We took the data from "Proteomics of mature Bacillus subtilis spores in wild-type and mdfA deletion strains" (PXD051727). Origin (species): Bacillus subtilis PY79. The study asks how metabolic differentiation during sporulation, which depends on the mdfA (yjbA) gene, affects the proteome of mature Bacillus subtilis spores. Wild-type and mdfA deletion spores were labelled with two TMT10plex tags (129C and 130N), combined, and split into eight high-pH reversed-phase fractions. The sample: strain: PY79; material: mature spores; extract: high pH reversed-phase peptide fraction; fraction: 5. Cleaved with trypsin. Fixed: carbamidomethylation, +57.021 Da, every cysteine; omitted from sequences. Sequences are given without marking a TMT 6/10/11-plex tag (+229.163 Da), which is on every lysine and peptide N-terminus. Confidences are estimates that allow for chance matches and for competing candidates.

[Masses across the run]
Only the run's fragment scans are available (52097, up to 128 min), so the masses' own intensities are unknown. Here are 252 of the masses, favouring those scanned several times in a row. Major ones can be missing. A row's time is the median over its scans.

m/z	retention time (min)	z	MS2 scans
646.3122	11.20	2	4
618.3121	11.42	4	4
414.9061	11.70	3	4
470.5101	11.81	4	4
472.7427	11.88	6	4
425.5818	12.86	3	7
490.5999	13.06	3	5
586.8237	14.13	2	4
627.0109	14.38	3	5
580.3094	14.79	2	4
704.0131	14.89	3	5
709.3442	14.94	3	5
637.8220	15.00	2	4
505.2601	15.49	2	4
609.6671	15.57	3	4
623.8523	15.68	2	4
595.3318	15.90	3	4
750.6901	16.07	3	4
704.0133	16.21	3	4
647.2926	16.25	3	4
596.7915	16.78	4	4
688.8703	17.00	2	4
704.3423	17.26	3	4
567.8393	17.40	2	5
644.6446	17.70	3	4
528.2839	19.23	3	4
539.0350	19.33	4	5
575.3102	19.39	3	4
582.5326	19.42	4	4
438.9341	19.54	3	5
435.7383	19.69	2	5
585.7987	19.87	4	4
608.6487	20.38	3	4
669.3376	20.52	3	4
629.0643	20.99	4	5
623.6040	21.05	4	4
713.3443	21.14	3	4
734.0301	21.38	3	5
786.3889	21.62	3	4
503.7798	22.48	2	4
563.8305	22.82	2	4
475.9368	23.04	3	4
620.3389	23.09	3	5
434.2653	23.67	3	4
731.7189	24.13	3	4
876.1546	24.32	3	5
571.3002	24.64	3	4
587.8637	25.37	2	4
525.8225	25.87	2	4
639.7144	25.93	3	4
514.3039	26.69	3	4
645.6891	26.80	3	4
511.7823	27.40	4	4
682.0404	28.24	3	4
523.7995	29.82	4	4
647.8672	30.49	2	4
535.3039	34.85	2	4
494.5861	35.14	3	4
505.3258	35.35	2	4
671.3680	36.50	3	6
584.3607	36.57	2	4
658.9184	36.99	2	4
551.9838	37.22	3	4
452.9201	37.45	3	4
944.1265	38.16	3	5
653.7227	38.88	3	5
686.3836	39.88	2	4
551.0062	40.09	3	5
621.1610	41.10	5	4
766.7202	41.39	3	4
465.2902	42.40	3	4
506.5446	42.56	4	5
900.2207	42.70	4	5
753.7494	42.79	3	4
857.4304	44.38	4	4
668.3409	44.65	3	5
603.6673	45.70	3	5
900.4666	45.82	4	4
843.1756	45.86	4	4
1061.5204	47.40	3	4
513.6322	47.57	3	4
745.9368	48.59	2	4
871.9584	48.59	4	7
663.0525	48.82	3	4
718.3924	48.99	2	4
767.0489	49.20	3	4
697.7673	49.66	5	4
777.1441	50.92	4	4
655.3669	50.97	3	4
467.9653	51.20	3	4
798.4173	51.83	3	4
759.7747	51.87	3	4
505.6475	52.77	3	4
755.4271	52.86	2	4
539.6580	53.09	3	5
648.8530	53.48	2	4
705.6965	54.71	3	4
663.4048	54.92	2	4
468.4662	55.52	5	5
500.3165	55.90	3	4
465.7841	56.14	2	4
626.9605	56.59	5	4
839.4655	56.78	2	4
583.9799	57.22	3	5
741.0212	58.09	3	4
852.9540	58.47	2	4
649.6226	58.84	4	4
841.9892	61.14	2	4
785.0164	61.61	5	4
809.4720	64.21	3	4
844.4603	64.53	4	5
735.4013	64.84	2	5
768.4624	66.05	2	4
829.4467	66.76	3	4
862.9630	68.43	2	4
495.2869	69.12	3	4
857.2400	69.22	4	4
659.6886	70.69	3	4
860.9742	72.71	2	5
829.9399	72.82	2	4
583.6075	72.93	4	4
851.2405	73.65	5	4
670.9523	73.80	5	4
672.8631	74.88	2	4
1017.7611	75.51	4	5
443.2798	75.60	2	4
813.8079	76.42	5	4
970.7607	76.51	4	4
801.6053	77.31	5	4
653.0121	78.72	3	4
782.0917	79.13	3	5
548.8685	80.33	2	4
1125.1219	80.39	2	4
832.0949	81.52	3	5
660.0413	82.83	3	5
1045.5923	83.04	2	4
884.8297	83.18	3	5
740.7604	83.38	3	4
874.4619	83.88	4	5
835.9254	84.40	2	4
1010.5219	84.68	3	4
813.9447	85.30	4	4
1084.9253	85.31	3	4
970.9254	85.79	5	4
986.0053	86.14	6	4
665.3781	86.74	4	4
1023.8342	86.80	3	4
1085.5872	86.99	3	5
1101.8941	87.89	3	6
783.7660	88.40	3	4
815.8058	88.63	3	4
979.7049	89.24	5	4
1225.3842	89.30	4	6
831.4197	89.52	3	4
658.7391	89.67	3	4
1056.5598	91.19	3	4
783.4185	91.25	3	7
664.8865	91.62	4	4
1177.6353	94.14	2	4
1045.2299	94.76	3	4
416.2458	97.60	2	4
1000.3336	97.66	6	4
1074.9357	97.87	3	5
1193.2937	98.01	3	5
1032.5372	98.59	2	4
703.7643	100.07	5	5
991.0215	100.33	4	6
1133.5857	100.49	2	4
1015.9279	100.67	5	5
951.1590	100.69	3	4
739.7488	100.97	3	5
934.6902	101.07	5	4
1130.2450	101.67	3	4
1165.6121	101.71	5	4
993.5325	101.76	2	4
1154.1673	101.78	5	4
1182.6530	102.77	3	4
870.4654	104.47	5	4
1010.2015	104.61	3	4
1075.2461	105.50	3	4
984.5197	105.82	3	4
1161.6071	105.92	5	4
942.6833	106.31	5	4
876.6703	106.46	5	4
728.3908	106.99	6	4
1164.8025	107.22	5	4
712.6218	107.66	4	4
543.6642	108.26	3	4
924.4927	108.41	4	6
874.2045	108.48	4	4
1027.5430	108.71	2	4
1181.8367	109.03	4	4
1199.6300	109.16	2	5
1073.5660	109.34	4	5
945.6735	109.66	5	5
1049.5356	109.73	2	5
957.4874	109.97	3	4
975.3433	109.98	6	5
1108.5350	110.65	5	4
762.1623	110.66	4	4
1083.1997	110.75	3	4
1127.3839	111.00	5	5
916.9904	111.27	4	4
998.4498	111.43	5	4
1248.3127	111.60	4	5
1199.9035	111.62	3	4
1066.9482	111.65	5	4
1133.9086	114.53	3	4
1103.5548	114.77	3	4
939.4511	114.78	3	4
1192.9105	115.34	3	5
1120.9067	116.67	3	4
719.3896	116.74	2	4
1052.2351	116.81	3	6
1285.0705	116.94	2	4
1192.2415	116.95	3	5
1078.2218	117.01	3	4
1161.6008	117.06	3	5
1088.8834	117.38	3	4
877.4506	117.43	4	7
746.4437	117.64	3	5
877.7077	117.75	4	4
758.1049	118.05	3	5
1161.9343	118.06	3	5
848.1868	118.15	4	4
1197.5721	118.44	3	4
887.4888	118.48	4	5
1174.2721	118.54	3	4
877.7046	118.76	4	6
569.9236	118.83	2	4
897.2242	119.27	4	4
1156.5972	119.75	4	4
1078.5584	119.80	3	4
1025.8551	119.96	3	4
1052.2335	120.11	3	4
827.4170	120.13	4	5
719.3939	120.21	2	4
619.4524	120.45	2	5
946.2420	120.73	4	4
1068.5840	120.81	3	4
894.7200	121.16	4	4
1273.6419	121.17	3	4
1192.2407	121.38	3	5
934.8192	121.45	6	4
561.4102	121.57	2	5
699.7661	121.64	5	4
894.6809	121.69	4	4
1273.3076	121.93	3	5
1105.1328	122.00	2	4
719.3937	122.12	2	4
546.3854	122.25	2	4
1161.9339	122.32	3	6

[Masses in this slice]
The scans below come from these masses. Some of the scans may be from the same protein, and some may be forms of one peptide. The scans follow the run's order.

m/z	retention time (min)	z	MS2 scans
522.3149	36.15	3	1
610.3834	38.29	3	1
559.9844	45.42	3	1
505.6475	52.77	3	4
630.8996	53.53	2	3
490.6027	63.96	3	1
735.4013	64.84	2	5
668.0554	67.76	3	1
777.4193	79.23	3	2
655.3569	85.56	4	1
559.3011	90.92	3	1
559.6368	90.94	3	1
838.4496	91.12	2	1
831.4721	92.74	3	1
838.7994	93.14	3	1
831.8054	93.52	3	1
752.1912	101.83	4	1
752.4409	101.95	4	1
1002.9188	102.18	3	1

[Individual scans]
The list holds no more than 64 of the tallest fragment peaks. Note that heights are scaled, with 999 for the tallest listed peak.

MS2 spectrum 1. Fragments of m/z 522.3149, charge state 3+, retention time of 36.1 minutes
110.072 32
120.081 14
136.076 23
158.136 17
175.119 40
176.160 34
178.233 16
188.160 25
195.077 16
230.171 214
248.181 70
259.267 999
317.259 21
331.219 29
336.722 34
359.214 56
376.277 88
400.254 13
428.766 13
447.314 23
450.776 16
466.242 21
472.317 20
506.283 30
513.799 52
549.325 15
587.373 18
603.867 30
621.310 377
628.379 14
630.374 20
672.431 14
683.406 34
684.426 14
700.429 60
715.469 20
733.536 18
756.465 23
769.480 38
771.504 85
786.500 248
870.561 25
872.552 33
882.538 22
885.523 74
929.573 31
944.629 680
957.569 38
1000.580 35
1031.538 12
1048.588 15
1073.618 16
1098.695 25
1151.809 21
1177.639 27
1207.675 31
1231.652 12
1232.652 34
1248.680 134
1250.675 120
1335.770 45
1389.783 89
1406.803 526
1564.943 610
Fragment assignments:
376.28,y1 +K
733.54,y2 +K
944.63,y4 +PN
603.87,y6++ +FD
359.21,b1 +E
506.28,b2 +F
621.31,b3 +D
331.22,a1
1564.94,prec
120.08,imm(F)
230.17,cleaved tag
Plausible peptides:
1. EFDPNKK: 0.98

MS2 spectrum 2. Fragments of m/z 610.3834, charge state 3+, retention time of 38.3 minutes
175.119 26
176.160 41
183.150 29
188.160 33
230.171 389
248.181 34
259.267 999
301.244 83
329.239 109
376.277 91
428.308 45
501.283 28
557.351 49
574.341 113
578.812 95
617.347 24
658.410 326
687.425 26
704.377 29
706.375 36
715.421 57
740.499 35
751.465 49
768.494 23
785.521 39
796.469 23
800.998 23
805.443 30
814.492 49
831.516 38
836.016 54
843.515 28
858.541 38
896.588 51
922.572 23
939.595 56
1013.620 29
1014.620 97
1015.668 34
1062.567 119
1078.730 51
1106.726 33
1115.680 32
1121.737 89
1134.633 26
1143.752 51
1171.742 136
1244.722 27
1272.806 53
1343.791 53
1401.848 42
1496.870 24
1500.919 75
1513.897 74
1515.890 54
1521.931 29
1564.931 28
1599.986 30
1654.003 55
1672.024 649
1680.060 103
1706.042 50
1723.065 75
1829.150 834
Fragment assignments:
376.28,y1 +K
658.41,y4 +PGQ
1015.67,y5 +K
1272.81,y8 +GTV
1401.85,y9 +E
1500.92,y10 +V
329.24,b1 +V
428.31,b2 +V
557.35,b3 +E
715.42,b5 +GT
814.49,b6 +V
1171.74,b7 +K
301.24,a1
687.43,a5
1143.75,a7
1829.15,prec
230.17,cleaved tag
Plausible peptides:
1. VVEGTVKPGQK: 0.90

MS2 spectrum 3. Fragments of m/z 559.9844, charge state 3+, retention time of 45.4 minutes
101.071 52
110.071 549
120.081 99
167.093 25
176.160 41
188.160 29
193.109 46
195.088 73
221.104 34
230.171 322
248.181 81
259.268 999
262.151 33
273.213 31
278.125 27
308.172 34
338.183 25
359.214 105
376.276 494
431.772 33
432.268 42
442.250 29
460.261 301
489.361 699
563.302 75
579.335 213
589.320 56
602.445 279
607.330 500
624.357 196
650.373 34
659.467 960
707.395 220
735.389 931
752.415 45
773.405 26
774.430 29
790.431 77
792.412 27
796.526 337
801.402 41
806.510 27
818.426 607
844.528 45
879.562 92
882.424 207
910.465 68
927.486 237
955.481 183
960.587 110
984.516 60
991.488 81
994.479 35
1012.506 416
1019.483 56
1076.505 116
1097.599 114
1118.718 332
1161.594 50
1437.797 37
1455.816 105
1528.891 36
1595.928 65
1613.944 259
Fragment assignments:
376.28,y1 +K
489.36,y2 +L
602.45,y3 +I
659.47,y4 +G
796.53,y5 +H
359.21,b1 +E
460.26,b2 +T
607.33,b3 +F
735.39,b4 +Q
882.42,b5 +M[+15.9949]
1019.48,b6 +H
1076.51,b7 +G
879.56,y6-CH4SO
442.25,b2-H2O
589.32,b3-H2O
818.43,b5-CH4SO
955.48,b6-CH4SO
1012.51,b7-CH4SO
432.27,a2
579.34,a3
707.40,a4
991.49,a6
167.09,internal HG-CO
195.09,internal HG
308.17,internal HGI
101.07,imm(Q)
110.07,imm(H)
120.08,imm(F)
230.17,cleaved tag
Plausible peptides:
1. ETFQM[+15.9949]HGILK: 0.99

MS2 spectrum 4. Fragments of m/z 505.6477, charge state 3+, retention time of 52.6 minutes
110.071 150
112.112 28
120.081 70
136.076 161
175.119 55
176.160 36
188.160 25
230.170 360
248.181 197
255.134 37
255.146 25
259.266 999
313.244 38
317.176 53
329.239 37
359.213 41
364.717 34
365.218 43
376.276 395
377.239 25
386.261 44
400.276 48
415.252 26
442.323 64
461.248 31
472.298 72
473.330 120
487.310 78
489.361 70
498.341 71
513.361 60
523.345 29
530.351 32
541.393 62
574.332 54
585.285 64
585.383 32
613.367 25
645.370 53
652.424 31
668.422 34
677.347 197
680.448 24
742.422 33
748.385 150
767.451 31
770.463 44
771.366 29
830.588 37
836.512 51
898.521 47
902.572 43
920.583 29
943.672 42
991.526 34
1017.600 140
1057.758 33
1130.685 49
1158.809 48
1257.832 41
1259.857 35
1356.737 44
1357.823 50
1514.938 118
Fragment assignments:
175.12,y1 +R
498.34,y4 +LLP
613.37,y5 +D
902.57,b4
1017.60,b5 +D
1130.69,b6 +L
255.15,y2-NH3
1514.94,prec
230.17,cleaved tag
Plausible peptides:
1. KLSDDLLPR: 0.90

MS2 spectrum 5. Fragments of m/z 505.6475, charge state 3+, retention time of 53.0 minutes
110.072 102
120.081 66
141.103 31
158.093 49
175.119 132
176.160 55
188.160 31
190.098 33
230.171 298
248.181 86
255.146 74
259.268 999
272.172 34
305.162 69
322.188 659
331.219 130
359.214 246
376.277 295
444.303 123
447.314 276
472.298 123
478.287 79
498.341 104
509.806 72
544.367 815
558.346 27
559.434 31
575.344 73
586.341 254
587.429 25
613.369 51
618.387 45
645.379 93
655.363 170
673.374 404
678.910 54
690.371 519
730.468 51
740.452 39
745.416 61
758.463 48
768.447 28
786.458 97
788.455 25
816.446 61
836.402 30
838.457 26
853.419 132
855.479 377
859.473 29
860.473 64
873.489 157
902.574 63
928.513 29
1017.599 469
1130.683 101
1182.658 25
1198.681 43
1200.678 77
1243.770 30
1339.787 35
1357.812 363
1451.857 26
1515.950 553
The same precursor as scan 4 and at about the same time. Recurring here: scan 4's b4, b5, b6, y1, y4 and y5.
Fragment assignments:
175.12,y1 +R
272.17,y2 +P
498.34,y4 +LL
613.37,y5 +D
928.51,y8 +LSD
587.43,b1 +K
902.57,b4 +LSD
1017.60,b5 +D
1130.68,b6 +L
1243.77,b7 +L
158.09,y1-NH3
255.15,y2-NH3
559.43,a1
230.17,cleaved tag
Plausible peptides:
1. KLSDDLLPR: 0.90

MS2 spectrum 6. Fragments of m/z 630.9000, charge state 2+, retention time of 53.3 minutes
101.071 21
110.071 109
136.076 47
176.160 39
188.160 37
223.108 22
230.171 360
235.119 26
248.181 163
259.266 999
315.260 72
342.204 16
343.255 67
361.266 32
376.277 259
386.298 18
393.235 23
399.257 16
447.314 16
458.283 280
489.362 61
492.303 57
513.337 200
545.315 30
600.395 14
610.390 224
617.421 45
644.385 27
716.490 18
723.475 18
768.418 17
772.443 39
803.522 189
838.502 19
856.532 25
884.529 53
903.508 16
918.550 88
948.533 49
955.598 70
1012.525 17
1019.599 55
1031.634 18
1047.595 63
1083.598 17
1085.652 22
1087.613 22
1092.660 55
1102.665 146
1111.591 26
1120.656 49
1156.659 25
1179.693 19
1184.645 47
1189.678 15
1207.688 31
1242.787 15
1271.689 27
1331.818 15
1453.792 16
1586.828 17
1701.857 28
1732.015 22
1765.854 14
Fragment assignments:
376.28,y1 +K
489.36,y2 +L
617.42,y3 +Q
716.49,y4 +V
803.52,y5 +S
918.55,y6 +N[+0.9840]
343.26,b1 +L
458.28,b2 +N[+0.9840]
545.32,b3 +S
644.39,b4 +V
772.44,b5 +Q
600.40,y3-NH3
315.26,a1
101.07,imm(Q)
230.17,cleaved tag
Plausible peptides:
1. LN[+0.9840]SVQLK: 0.99

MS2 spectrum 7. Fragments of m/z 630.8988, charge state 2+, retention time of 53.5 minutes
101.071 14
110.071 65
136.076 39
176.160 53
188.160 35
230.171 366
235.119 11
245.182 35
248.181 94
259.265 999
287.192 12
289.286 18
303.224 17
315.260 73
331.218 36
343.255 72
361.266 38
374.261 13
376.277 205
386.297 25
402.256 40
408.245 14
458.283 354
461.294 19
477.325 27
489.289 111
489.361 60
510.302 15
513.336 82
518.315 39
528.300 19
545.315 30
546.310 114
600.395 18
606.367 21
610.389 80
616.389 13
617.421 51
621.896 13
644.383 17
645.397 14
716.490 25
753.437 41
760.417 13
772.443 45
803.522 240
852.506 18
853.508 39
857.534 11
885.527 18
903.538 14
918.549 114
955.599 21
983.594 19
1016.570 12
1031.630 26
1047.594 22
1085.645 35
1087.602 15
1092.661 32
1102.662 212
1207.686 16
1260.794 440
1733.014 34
Same precursor as scan 6 and at about the same time. The peaks in common include scan 6's b4, b5, y1, y2, y3, y4, y5 and y6.
Fragment assignments:
376.28,y1 +K
489.36,y2 +L
617.42,y3 +Q
716.49,y4 +V
803.52,y5 +S
918.55,y6 +N[+0.9840]
343.26,b1 +L
458.28,b2 +N[+0.9840]
545.32,b3 +S
644.38,b4 +V
772.44,b5 +Q
885.53,b6 +L
600.40,y3-NH3
315.26,a1
616.39,a4
857.53,a6
621.90,prec-H2O++
1260.79,prec
101.07,imm(Q)
230.17,cleaved tag
Plausible peptides:
1. LN[+0.9840]SVQLK: 0.99

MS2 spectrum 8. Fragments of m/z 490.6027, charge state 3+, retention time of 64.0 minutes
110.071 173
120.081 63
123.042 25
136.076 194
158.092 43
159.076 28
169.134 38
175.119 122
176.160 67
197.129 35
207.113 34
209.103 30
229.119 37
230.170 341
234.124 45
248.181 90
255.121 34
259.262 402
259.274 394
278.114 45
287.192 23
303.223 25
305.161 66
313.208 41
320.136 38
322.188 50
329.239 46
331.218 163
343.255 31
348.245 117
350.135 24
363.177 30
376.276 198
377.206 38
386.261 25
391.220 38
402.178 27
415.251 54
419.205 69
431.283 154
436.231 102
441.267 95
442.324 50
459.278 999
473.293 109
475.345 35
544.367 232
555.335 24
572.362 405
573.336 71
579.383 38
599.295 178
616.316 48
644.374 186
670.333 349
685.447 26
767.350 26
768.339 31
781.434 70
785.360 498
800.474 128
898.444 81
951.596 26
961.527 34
Fragment assignments:
175.12,y1 +R
322.19,y2 +F
436.23,y3 +N
599.30,y4 +Y
670.33,y5 +A
785.36,y6 +D
898.44,y7 +L
331.22,b1 +T
459.28,b2 +Q
572.36,b3 +I
685.45,b4 +L
800.47,b5 +D
158.09,y1-NH3
305.16,y2-NH3
419.21,y3-NH3
767.35,y6-H2O
768.34,y6-NH3
441.27,b2-H2O
555.34,b3-NH3
303.22,a1
431.28,a2
544.37,a3
229.12,internal LD
278.11,internal YN
350.14,internal DAY
120.08,imm(F)
136.08,imm(Y)
230.17,cleaved tag
Plausible peptides:
1. TQILDAYNFR: 0.99

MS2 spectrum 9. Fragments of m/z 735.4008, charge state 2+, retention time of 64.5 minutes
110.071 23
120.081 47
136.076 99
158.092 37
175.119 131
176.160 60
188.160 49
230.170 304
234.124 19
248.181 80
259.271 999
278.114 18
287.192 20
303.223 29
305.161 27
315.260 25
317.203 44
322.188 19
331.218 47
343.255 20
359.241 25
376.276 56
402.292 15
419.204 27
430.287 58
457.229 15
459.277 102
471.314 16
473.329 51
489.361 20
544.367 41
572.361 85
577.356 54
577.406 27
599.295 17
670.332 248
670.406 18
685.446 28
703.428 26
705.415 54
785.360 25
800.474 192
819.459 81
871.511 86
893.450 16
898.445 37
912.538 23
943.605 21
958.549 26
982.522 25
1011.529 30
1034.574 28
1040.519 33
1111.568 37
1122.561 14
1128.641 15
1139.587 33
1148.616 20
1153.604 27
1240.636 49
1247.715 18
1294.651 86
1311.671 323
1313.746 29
The same neutral mass as scan 8, in a different charge state. Recurring here: that scan's b4, b5, y1, y2, y4, y5, y6 and y7.
Fragment assignments:
175.12,y1 +R
322.19,y2 +F
599.30,y4 +YN
670.33,y5 +A
785.36,y6 +D
898.45,y7 +L
1011.53,y8 +I
1139.59,y9 +Q
331.22,b1 +T
459.28,b2 +Q
572.36,b3 +I
685.45,b4 +L
800.47,b5 +D
871.51,b6 +A
1034.57,b7 +Y
1148.62,b8 +N
158.09,y1-NH3
305.16,y2-NH3
419.20,y3-NH3
1122.56,y9-NH3
303.22,a1
544.37,a3
120.08,imm(F)
136.08,imm(Y)
230.17,cleaved tag
Plausible peptides:
1. TQILDAYNFR: 0.99
Likely also present: SLFQNYEALR (2+, m/z 735.40): y3 359.24, b2 430.29, b3 577.36, b4 705.42, b5 819.46, y7 893.45, b6 982.52, y8 1040.52, b7 1111.57, y9 1153.60

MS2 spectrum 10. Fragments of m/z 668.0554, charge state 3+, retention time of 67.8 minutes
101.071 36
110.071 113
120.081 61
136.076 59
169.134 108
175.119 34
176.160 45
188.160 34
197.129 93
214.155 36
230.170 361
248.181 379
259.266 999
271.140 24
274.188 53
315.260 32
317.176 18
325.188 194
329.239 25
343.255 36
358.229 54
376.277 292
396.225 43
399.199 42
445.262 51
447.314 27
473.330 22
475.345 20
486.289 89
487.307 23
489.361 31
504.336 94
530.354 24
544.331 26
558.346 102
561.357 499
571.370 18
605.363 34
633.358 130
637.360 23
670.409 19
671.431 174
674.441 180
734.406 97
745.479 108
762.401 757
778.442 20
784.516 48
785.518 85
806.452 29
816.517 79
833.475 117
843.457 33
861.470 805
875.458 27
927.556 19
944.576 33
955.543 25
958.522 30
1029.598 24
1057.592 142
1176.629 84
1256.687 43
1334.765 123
Fragment assignments:
376.28,y1 +K
504.34,y2 +Q
561.36,y3 +G
674.44,y4 +I
745.48,y5 +A
816.52,y6 +A
944.58,y7 +Q
358.23,b1 +Q
486.29,b2 +Q
633.36,b3 +F
762.40,b4 +E
861.47,b5 +V
958.52,b6 +P
1057.59,b7 +V
1256.69,b9 +QA
487.31,y2-NH3
544.33,y3-NH3
927.56,y7-NH3
843.46,b5-H2O
605.36,a3
734.41,a4
833.48,a5
1029.60,a7
169.13,internal VP-CO
197.13,internal VP
271.14,internal QAA
325.19,internal PVQ
396.23,internal PVQA
101.07,imm(Q)
120.08,imm(F)
230.17,cleaved tag
Plausible peptides:
1. QQFEVPVQAAIGQK via the M+1 peak: 0.99

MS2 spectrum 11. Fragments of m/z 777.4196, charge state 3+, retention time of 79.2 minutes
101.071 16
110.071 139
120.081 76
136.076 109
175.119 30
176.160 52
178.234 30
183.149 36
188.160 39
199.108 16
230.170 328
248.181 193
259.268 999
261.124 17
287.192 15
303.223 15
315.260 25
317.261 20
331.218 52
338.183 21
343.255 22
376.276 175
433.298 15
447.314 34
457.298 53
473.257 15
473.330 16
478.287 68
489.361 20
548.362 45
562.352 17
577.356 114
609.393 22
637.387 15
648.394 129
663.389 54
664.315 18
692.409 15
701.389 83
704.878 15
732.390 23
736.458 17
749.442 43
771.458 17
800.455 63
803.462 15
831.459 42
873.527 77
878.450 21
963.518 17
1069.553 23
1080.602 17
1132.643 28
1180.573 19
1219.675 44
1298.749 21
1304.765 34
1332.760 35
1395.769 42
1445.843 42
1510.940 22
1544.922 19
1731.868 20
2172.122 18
Fragment assignments:
376.28,y1 +K
447.31,y2 +A
548.36,y3 +T
663.39,y4 +D
873.53,y6 +PI
343.26,b1 +L
457.30,b2 +N
701.39,b4 +PM[+15.9949]
800.46,b5 +V
963.52,b6 +Y
1180.57,b8 +CG
1132.64,y8-NH3
637.39,b4-CH4SO
736.46,b5-CH4SO
315.26,a1
136.08,imm(Y)
230.17,cleaved tag
Plausible peptides:
1. LNPM[+15.9949]VYCGLYPIDTAK via the M+1 peak: 0.98

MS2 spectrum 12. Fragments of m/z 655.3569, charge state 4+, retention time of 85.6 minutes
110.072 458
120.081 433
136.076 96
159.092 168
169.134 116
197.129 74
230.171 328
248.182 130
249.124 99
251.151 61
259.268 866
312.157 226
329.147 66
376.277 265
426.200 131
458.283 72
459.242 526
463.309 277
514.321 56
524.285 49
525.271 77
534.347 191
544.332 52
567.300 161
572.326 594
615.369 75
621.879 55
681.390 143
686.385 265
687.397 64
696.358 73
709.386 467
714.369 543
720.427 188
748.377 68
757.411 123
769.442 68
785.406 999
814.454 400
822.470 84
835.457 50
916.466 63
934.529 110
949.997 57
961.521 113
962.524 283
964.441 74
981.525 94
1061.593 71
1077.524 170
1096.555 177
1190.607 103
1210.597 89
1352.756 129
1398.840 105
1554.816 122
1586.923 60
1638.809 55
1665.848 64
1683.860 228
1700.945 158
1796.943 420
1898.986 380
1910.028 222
Fragment assignments:
376.28,y1 +K
463.31,y2 +S
534.35,y3 +A
720.43,y4 +W
835.46,y5 +D
1352.76,y9
1554.82,y11 +SD
1683.86,y12 +E
1796.94,y13 +L
1910.03,y14 +L
459.24,b2 +ND
572.33,b3 +L
709.39,b4 +H
822.47,b5 +L
1898.99,b14
950.00,b14++
748.38,b17+++ +WAS
1665.85,y12-H2O
524.29,b7-NH3++
544.33,a3
681.39,a4
251.15,internal LH
110.07,imm(H)
120.08,imm(F)
159.09,imm(W)
230.17,cleaved tag
Plausible peptides:
1. NDLHLLESDRTLFDWASK: 0.99

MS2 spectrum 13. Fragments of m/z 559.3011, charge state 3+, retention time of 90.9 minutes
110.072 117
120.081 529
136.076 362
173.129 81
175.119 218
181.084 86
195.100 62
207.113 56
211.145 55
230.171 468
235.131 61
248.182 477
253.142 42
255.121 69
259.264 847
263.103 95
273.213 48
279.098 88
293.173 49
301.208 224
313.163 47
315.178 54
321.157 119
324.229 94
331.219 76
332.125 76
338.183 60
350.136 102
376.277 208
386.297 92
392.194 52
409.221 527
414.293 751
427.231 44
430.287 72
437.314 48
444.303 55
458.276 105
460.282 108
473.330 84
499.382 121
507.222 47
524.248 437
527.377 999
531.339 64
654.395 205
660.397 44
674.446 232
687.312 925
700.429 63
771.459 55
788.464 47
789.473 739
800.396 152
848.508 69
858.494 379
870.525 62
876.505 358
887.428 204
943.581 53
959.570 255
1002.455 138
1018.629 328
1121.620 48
Fragment assignments:
175.12,y1 +R
338.18,y2 +Y
409.22,y3 +A
524.25,y4 +D
687.31,y5 +Y
800.40,y6 +L
887.43,y7 +S
1002.46,y8 +D
301.21,b1 +A
414.29,b2 +L
527.38,b3 +I
674.45,b4 +F
789.47,b5 +D
876.51,b6 +S
321.16,y2-NH3
392.19,y3-NH3
507.22,y4-NH3
771.46,b5-H2O
858.49,b6-H2O
273.21,a1
386.30,a2
499.38,a3
848.51,a6
263.10,internal FD
279.10,internal YD
332.13,internal FDS-H2O
350.14,internal FDS
120.08,imm(F)
136.08,imm(Y)
230.17,cleaved tag
Plausible peptides:
1. ALIFDSLYDAYR: 0.99

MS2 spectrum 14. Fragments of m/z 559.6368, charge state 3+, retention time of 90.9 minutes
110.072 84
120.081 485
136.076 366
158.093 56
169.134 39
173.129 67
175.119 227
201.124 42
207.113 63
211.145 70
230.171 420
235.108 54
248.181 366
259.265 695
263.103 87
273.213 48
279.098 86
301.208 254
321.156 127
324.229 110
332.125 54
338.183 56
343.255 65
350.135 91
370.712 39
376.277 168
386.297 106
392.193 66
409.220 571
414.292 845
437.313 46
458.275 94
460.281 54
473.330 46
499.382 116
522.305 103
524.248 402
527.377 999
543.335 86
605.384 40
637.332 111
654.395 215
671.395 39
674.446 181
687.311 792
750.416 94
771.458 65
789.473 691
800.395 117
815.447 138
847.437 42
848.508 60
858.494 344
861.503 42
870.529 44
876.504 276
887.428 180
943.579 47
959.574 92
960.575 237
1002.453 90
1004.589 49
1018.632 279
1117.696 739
Fragment assignments:
175.12,y1 +R
338.18,y2 +Y
409.22,y3 +A
524.25,y4 +D
687.31,y5 +Y
800.40,y6 +L
887.43,y7 +S
1002.45,y8 +D
301.21,b1 +A
414.29,b2 +L
527.38,b3 +I
674.45,b4 +F
789.47,b5 +D
876.50,b6 +S
158.09,y1-NH3
321.16,y2-NH3
392.19,y3-NH3
771.46,b5-H2O
858.49,b6-H2O
273.21,a1
386.30,a2
499.38,a3
848.51,a6
173.13,internal SL-CO
201.12,internal SL
207.11,internal AY-CO
235.11,internal AY
263.10,internal FD
279.10,internal YD
332.13,internal FDS-H2O
350.14,internal FDS
120.08,imm(F)
136.08,imm(Y)
230.17,cleaved tag
Plausible peptides:
1. ALIFDSLYDAYR via the M+1 peak: 0.99

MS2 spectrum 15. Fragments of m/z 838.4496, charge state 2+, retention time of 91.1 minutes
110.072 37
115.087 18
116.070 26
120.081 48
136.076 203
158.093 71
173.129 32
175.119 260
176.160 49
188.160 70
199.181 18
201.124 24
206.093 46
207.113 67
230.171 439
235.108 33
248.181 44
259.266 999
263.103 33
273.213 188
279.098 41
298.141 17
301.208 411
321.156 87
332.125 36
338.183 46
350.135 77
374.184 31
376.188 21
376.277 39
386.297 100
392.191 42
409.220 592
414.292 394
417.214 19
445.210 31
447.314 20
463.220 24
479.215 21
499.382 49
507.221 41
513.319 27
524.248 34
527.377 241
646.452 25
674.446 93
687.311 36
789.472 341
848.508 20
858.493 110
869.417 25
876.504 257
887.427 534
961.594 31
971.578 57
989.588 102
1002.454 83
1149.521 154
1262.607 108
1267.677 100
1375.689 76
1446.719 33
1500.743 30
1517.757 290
The same neutral mass as scan 13, at another charge and at about the same time. Recurring here: scan 13's b6, y1, y2, y3, y4, y5, y7 and y8.
Fragment assignments:
175.12,y1 +R
338.18,y2 +Y
409.22,y3 +A
524.25,y4 +D
687.31,y5 +Y
887.43,y7 +SL
1002.45,y8 +D
1149.52,y9 +F
1262.61,y10 +I
1375.69,y11 +L
301.21,b1 +A
414.29,b2 +L
527.38,b3 +I
674.45,b4 +F
789.47,b5 +D
876.50,b6 +S
989.59,b7 +L
1267.68,b9 +YD
158.09,y1-NH3
321.16,y2-NH3
392.19,y3-NH3
507.22,y4-NH3
869.42,y7-H2O
858.49,b6-H2O
971.58,b7-H2O
273.21,a1
386.30,a2
499.38,a3
646.45,a4
848.51,a6
961.59,a7
173.13,internal SL-CO
201.12,internal SL
207.11,internal AY-CO
235.11,internal AY
263.10,internal FD
279.10,internal YD
332.13,internal FDS-H2O
350.14,internal FDS
376.19,internal IFD
463.22,internal IFDS
479.22,internal DSLY
120.08,imm(F)
136.08,imm(Y)
230.17,cleaved tag
Plausible peptides:
1. ALIFDSLYDAYR: 0.99

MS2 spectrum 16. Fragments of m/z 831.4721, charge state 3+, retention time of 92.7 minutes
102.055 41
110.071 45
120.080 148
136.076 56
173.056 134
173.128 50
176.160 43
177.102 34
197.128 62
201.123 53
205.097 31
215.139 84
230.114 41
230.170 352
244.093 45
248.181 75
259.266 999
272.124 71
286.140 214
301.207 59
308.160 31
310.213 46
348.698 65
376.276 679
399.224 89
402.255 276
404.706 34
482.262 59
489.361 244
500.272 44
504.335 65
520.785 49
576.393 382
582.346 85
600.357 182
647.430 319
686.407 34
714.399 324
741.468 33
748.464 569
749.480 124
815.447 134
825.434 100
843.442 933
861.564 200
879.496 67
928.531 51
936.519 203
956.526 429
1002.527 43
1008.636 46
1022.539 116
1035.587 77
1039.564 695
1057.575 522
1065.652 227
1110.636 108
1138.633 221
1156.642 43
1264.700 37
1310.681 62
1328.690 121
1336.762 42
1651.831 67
Fragment assignments:
376.28,y1 +K
489.36,y2 +I
576.39,y3 +S
647.43,y4 +A
861.56,y6 +LT
1008.64,y7 +F
1065.65,y8 +G
1336.76,y11 +GDV
301.21,b1 +A
402.26,b2 +T
600.36,b4 +PT
714.40,b5 +N
843.44,b6 +E
956.53,b7 +L
1057.58,b8 +T
1156.64,b9 +V
1328.69,b11 +GD
582.35,b4-H2O
825.43,b6-H2O
1039.56,b8-H2O
1138.63,b9-H2O
1310.68,b11-H2O
686.41,a5
815.45,a6
928.53,a7
173.06,internal GD
173.13,internal TV-CO
177.10,internal GF-CO
197.13,internal LT-H2O
201.12,internal TV
205.10,internal GF
215.14,internal LT
244.09,internal NE
272.12,internal VGD
102.06,imm(E)
120.08,imm(F)
230.17,cleaved tag
Plausible peptides:
1. ATPTNELTVGDVGFLTASIK: 0.99

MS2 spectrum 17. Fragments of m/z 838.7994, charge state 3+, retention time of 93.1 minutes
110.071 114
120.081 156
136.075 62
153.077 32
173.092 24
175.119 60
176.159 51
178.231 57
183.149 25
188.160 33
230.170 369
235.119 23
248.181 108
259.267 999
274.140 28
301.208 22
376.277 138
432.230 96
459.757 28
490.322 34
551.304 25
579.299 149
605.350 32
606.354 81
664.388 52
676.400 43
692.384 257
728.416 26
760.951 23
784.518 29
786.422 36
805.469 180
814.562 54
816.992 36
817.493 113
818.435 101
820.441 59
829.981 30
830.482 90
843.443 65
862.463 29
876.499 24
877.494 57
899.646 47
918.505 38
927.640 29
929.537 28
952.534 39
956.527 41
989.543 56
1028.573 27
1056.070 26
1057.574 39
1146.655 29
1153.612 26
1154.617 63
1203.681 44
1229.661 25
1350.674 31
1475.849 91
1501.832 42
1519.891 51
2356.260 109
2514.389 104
Fragment assignments:
376.28,y1 +K
301.21,b1 +A
843.44,b6
956.53,b7 +L
1057.57,b8 +T
1350.67,b11 +VGD[+21.9819]
2514.39,prec
120.08,imm(F)
230.17,cleaved tag
Plausible peptides:
1. ATPTNELTVGDVGFLTASIK with a sodium ion in place of a proton (+21.982 Da); the site is not settled: 0.40
2. something unlisted: 0.60

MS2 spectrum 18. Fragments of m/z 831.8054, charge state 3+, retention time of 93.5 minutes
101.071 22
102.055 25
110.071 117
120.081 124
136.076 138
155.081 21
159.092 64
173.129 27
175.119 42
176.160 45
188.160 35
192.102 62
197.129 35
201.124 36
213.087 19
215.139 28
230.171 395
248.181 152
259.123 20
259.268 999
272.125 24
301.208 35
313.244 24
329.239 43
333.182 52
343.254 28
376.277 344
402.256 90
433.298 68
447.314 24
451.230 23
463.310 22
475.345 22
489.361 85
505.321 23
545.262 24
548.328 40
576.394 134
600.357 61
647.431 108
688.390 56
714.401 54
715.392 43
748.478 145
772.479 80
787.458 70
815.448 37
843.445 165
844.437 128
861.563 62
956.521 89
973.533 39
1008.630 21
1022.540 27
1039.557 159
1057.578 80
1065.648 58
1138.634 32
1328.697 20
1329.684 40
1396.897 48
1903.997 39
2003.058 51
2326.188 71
Fragment assignments:
376.28,y1 +K
489.36,y2 +I
576.39,y3 +S
647.43,y4 +A
748.48,y5 +T
861.56,y6 +L
1008.63,y7 +F
1065.65,y8 +G
301.21,b1 +A
402.26,b2 +T
600.36,b4 +PT
714.40,b5 +N
843.45,b6 +E
956.52,b7 +L
1057.58,b8 +T
1328.70,b11 +VGD
1039.56,b8-H2O
1138.63,b9-H2O
815.45,a6
272.13,internal VGD
102.06,imm(E)
120.08,imm(F)
230.17,cleaved tag
Plausible peptides:
1. ATPTNELTVGDVGFLTASIK via the M+1 peak: 0.99

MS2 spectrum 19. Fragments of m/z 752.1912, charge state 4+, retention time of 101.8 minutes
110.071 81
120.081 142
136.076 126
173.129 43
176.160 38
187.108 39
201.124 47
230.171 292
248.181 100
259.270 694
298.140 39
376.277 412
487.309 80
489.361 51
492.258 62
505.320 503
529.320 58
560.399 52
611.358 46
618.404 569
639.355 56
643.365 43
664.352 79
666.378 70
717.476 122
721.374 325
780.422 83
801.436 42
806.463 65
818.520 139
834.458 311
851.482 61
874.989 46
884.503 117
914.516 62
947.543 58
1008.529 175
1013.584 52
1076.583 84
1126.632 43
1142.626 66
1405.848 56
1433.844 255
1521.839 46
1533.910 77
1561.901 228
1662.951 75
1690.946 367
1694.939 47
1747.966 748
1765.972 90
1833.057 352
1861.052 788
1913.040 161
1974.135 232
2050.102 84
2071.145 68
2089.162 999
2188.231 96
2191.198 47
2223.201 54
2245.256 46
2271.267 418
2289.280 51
Fragment assignments:
376.28,y1 +K
505.32,y2 +E
618.40,y3 +L
717.48,y4 +V
818.52,y5 +T
664.35,b4
721.37,b5 +G
834.46,b6 +I
947.54,b7 +I
1076.58,b8 +E
1433.84,b9 +K
1561.90,b10 +Q
1690.95,b11 +E
1747.97,b12 +G
1861.05,b13 +L
1974.14,b14 +I
2089.16,b15 +D
2188.23,b16 +V
2289.28,b17 +T
487.31,y2-H2O
2071.15,b15-H2O
2271.27,b17-H2O
806.46,a6
1405.85,a9
1533.91,a10
1662.95,a11
1833.06,a13
173.13,internal VT-CO
201.12,internal VT
120.08,imm(F)
230.17,cleaved tag
Plausible peptides:
1. FSAEGIIEKQEGLIDVTVLEK: 0.99

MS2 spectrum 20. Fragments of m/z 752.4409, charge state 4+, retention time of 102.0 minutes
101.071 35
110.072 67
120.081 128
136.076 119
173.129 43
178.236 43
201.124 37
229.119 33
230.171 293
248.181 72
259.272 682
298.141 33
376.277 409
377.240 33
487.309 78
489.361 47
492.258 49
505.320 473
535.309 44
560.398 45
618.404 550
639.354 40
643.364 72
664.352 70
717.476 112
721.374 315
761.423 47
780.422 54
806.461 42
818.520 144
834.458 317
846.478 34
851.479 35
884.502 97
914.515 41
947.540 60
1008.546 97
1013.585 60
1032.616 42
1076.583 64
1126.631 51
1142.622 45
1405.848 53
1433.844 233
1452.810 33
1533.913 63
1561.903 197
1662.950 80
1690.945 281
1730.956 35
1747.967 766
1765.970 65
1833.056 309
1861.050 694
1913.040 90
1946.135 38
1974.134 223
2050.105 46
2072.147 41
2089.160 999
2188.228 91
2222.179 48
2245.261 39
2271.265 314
Fragment assignments:
376.28,y1 +K
505.32,y2 +E
618.40,y3 +L
717.48,y4 +V
818.52,y5 +T
1032.62,y7 +DV
377.24,b1 +F
535.31,b3 +SA
664.35,b4 +E
721.37,b5 +G
834.46,b6 +I
947.54,b7 +I
1076.58,b8 +E
1433.84,b9 +K
1561.90,b10 +Q
1690.95,b11 +E
1747.97,b12 +G
1861.05,b13 +L
1974.13,b14 +I
2089.16,b15 +D
2188.23,b16 +V
487.31,y2-H2O
1730.96,b12-NH3
2072.15,b15-NH3
2271.27,b17-H2O
806.46,a6
1405.85,a9
1533.91,a10
1662.95,a11
1833.06,a13
1946.14,a14
173.13,internal VT-CO
201.12,internal VT
229.12,internal ID
101.07,imm(Q)
120.08,imm(F)
230.17,cleaved tag
Plausible peptides:
1. FSAEGIIEKQEGLIDVTVLEK via the M+1 peak: 0.99

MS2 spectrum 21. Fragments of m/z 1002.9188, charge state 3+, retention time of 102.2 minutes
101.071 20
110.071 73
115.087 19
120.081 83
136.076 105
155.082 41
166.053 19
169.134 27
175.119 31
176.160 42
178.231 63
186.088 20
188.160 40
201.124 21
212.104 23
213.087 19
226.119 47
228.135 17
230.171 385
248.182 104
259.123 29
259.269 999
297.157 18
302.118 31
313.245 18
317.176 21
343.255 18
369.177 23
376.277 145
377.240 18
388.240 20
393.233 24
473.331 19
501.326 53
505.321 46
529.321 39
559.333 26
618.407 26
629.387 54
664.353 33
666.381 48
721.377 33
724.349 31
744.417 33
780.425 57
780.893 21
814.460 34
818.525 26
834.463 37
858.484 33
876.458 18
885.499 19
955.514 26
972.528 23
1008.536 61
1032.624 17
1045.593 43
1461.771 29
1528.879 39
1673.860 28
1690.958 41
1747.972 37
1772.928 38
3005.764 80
Fragment assignments:
376.28,y1 +K
505.32,y2 +E
618.41,y3 +L
818.53,y5 +TV
1032.62,y7 +DV
377.24,b1 +F
664.35,b4 +SAE
721.38,b5 +G
834.46,b6 +I
1690.96,b11
1747.97,b12 +G
3005.76,prec
101.07,imm(Q)
120.08,imm(F)
230.17,cleaved tag
Plausible peptides:
1. FSAEGIIEKQEGLIDVTVLEK via the M+1 peak: 0.90

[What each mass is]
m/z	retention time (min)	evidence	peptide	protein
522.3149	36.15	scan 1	EFDPNKK	yfkO
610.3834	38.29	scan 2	VVEGTVKPGQK	lepA
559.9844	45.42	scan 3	ETFQM[+15.9949]HGILK	cysI
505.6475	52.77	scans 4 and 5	KLSDDLLPR	cysI
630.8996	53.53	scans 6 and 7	LN[+0.9840]SVQLK	lepA
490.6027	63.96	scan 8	TQILDAYNFR	yfkO
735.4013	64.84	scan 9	TQILDAYNFR	yfkO
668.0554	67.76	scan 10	QQFEVPVQAAIGQK via the M+1 peak	lepA
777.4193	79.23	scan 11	LNPM[+15.9949]VYCGLYPIDTAK via the M+1 peak	lepA
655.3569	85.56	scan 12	NDLHLLESDRTLFDWASK	yfkO
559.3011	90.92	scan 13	ALIFDSLYDAYR	lepA
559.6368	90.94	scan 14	ALIFDSLYDAYR via the M+1 peak	lepA
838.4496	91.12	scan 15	ALIFDSLYDAYR	lepA
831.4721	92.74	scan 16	ATPTNELTVGDVGFLTASIK	lepA
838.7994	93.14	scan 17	ATPTNELTVGDVGFLTASIK, carrying a sodium ion in place of a proton (+21.982 Da) at an undetermined site (only a guess)	lepA, if the peptide is right
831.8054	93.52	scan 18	ATPTNELTVGDVGFLTASIK via the M+1 peak	lepA
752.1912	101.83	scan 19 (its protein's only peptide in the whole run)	FSAEGIIEKQEGLIDVTVLEK	hmoA (rests on one peptide)
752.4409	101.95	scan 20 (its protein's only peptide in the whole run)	FSAEGIIEKQEGLIDVTVLEK via the M+1 peak	hmoA (rests on one peptide)
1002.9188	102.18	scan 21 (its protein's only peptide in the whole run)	FSAEGIIEKQEGLIDVTVLEK via the M+1 peak	hmoA (rests on one peptide)

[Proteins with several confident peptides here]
- Scans 1, 8, 9 and 12: 3 peptides of Putative NAD(P)H nitroreductase YfkO (yfkO, O34475). These scans cover residues 6-15, 20-26 and 128-145 of its 221 residues.
- Scans 2, 6, 7, 10, 11, 13, 14, 15, 16 and 18: 6 peptides of Elongation factor 4 (lepA, P37949). These scans cover residues 66-72, 203-214, 222-232, 254-273, 301-316 and 533-546 of its 612 residues. Scan 17 may belong here too.
- Scans 3, 4 and 5: 2 peptides of Sulfite reductase [NADPH] hemoprotein beta-component (cysI, O32213). These scans cover residues 115-124 and 173-181 of its 571 residues.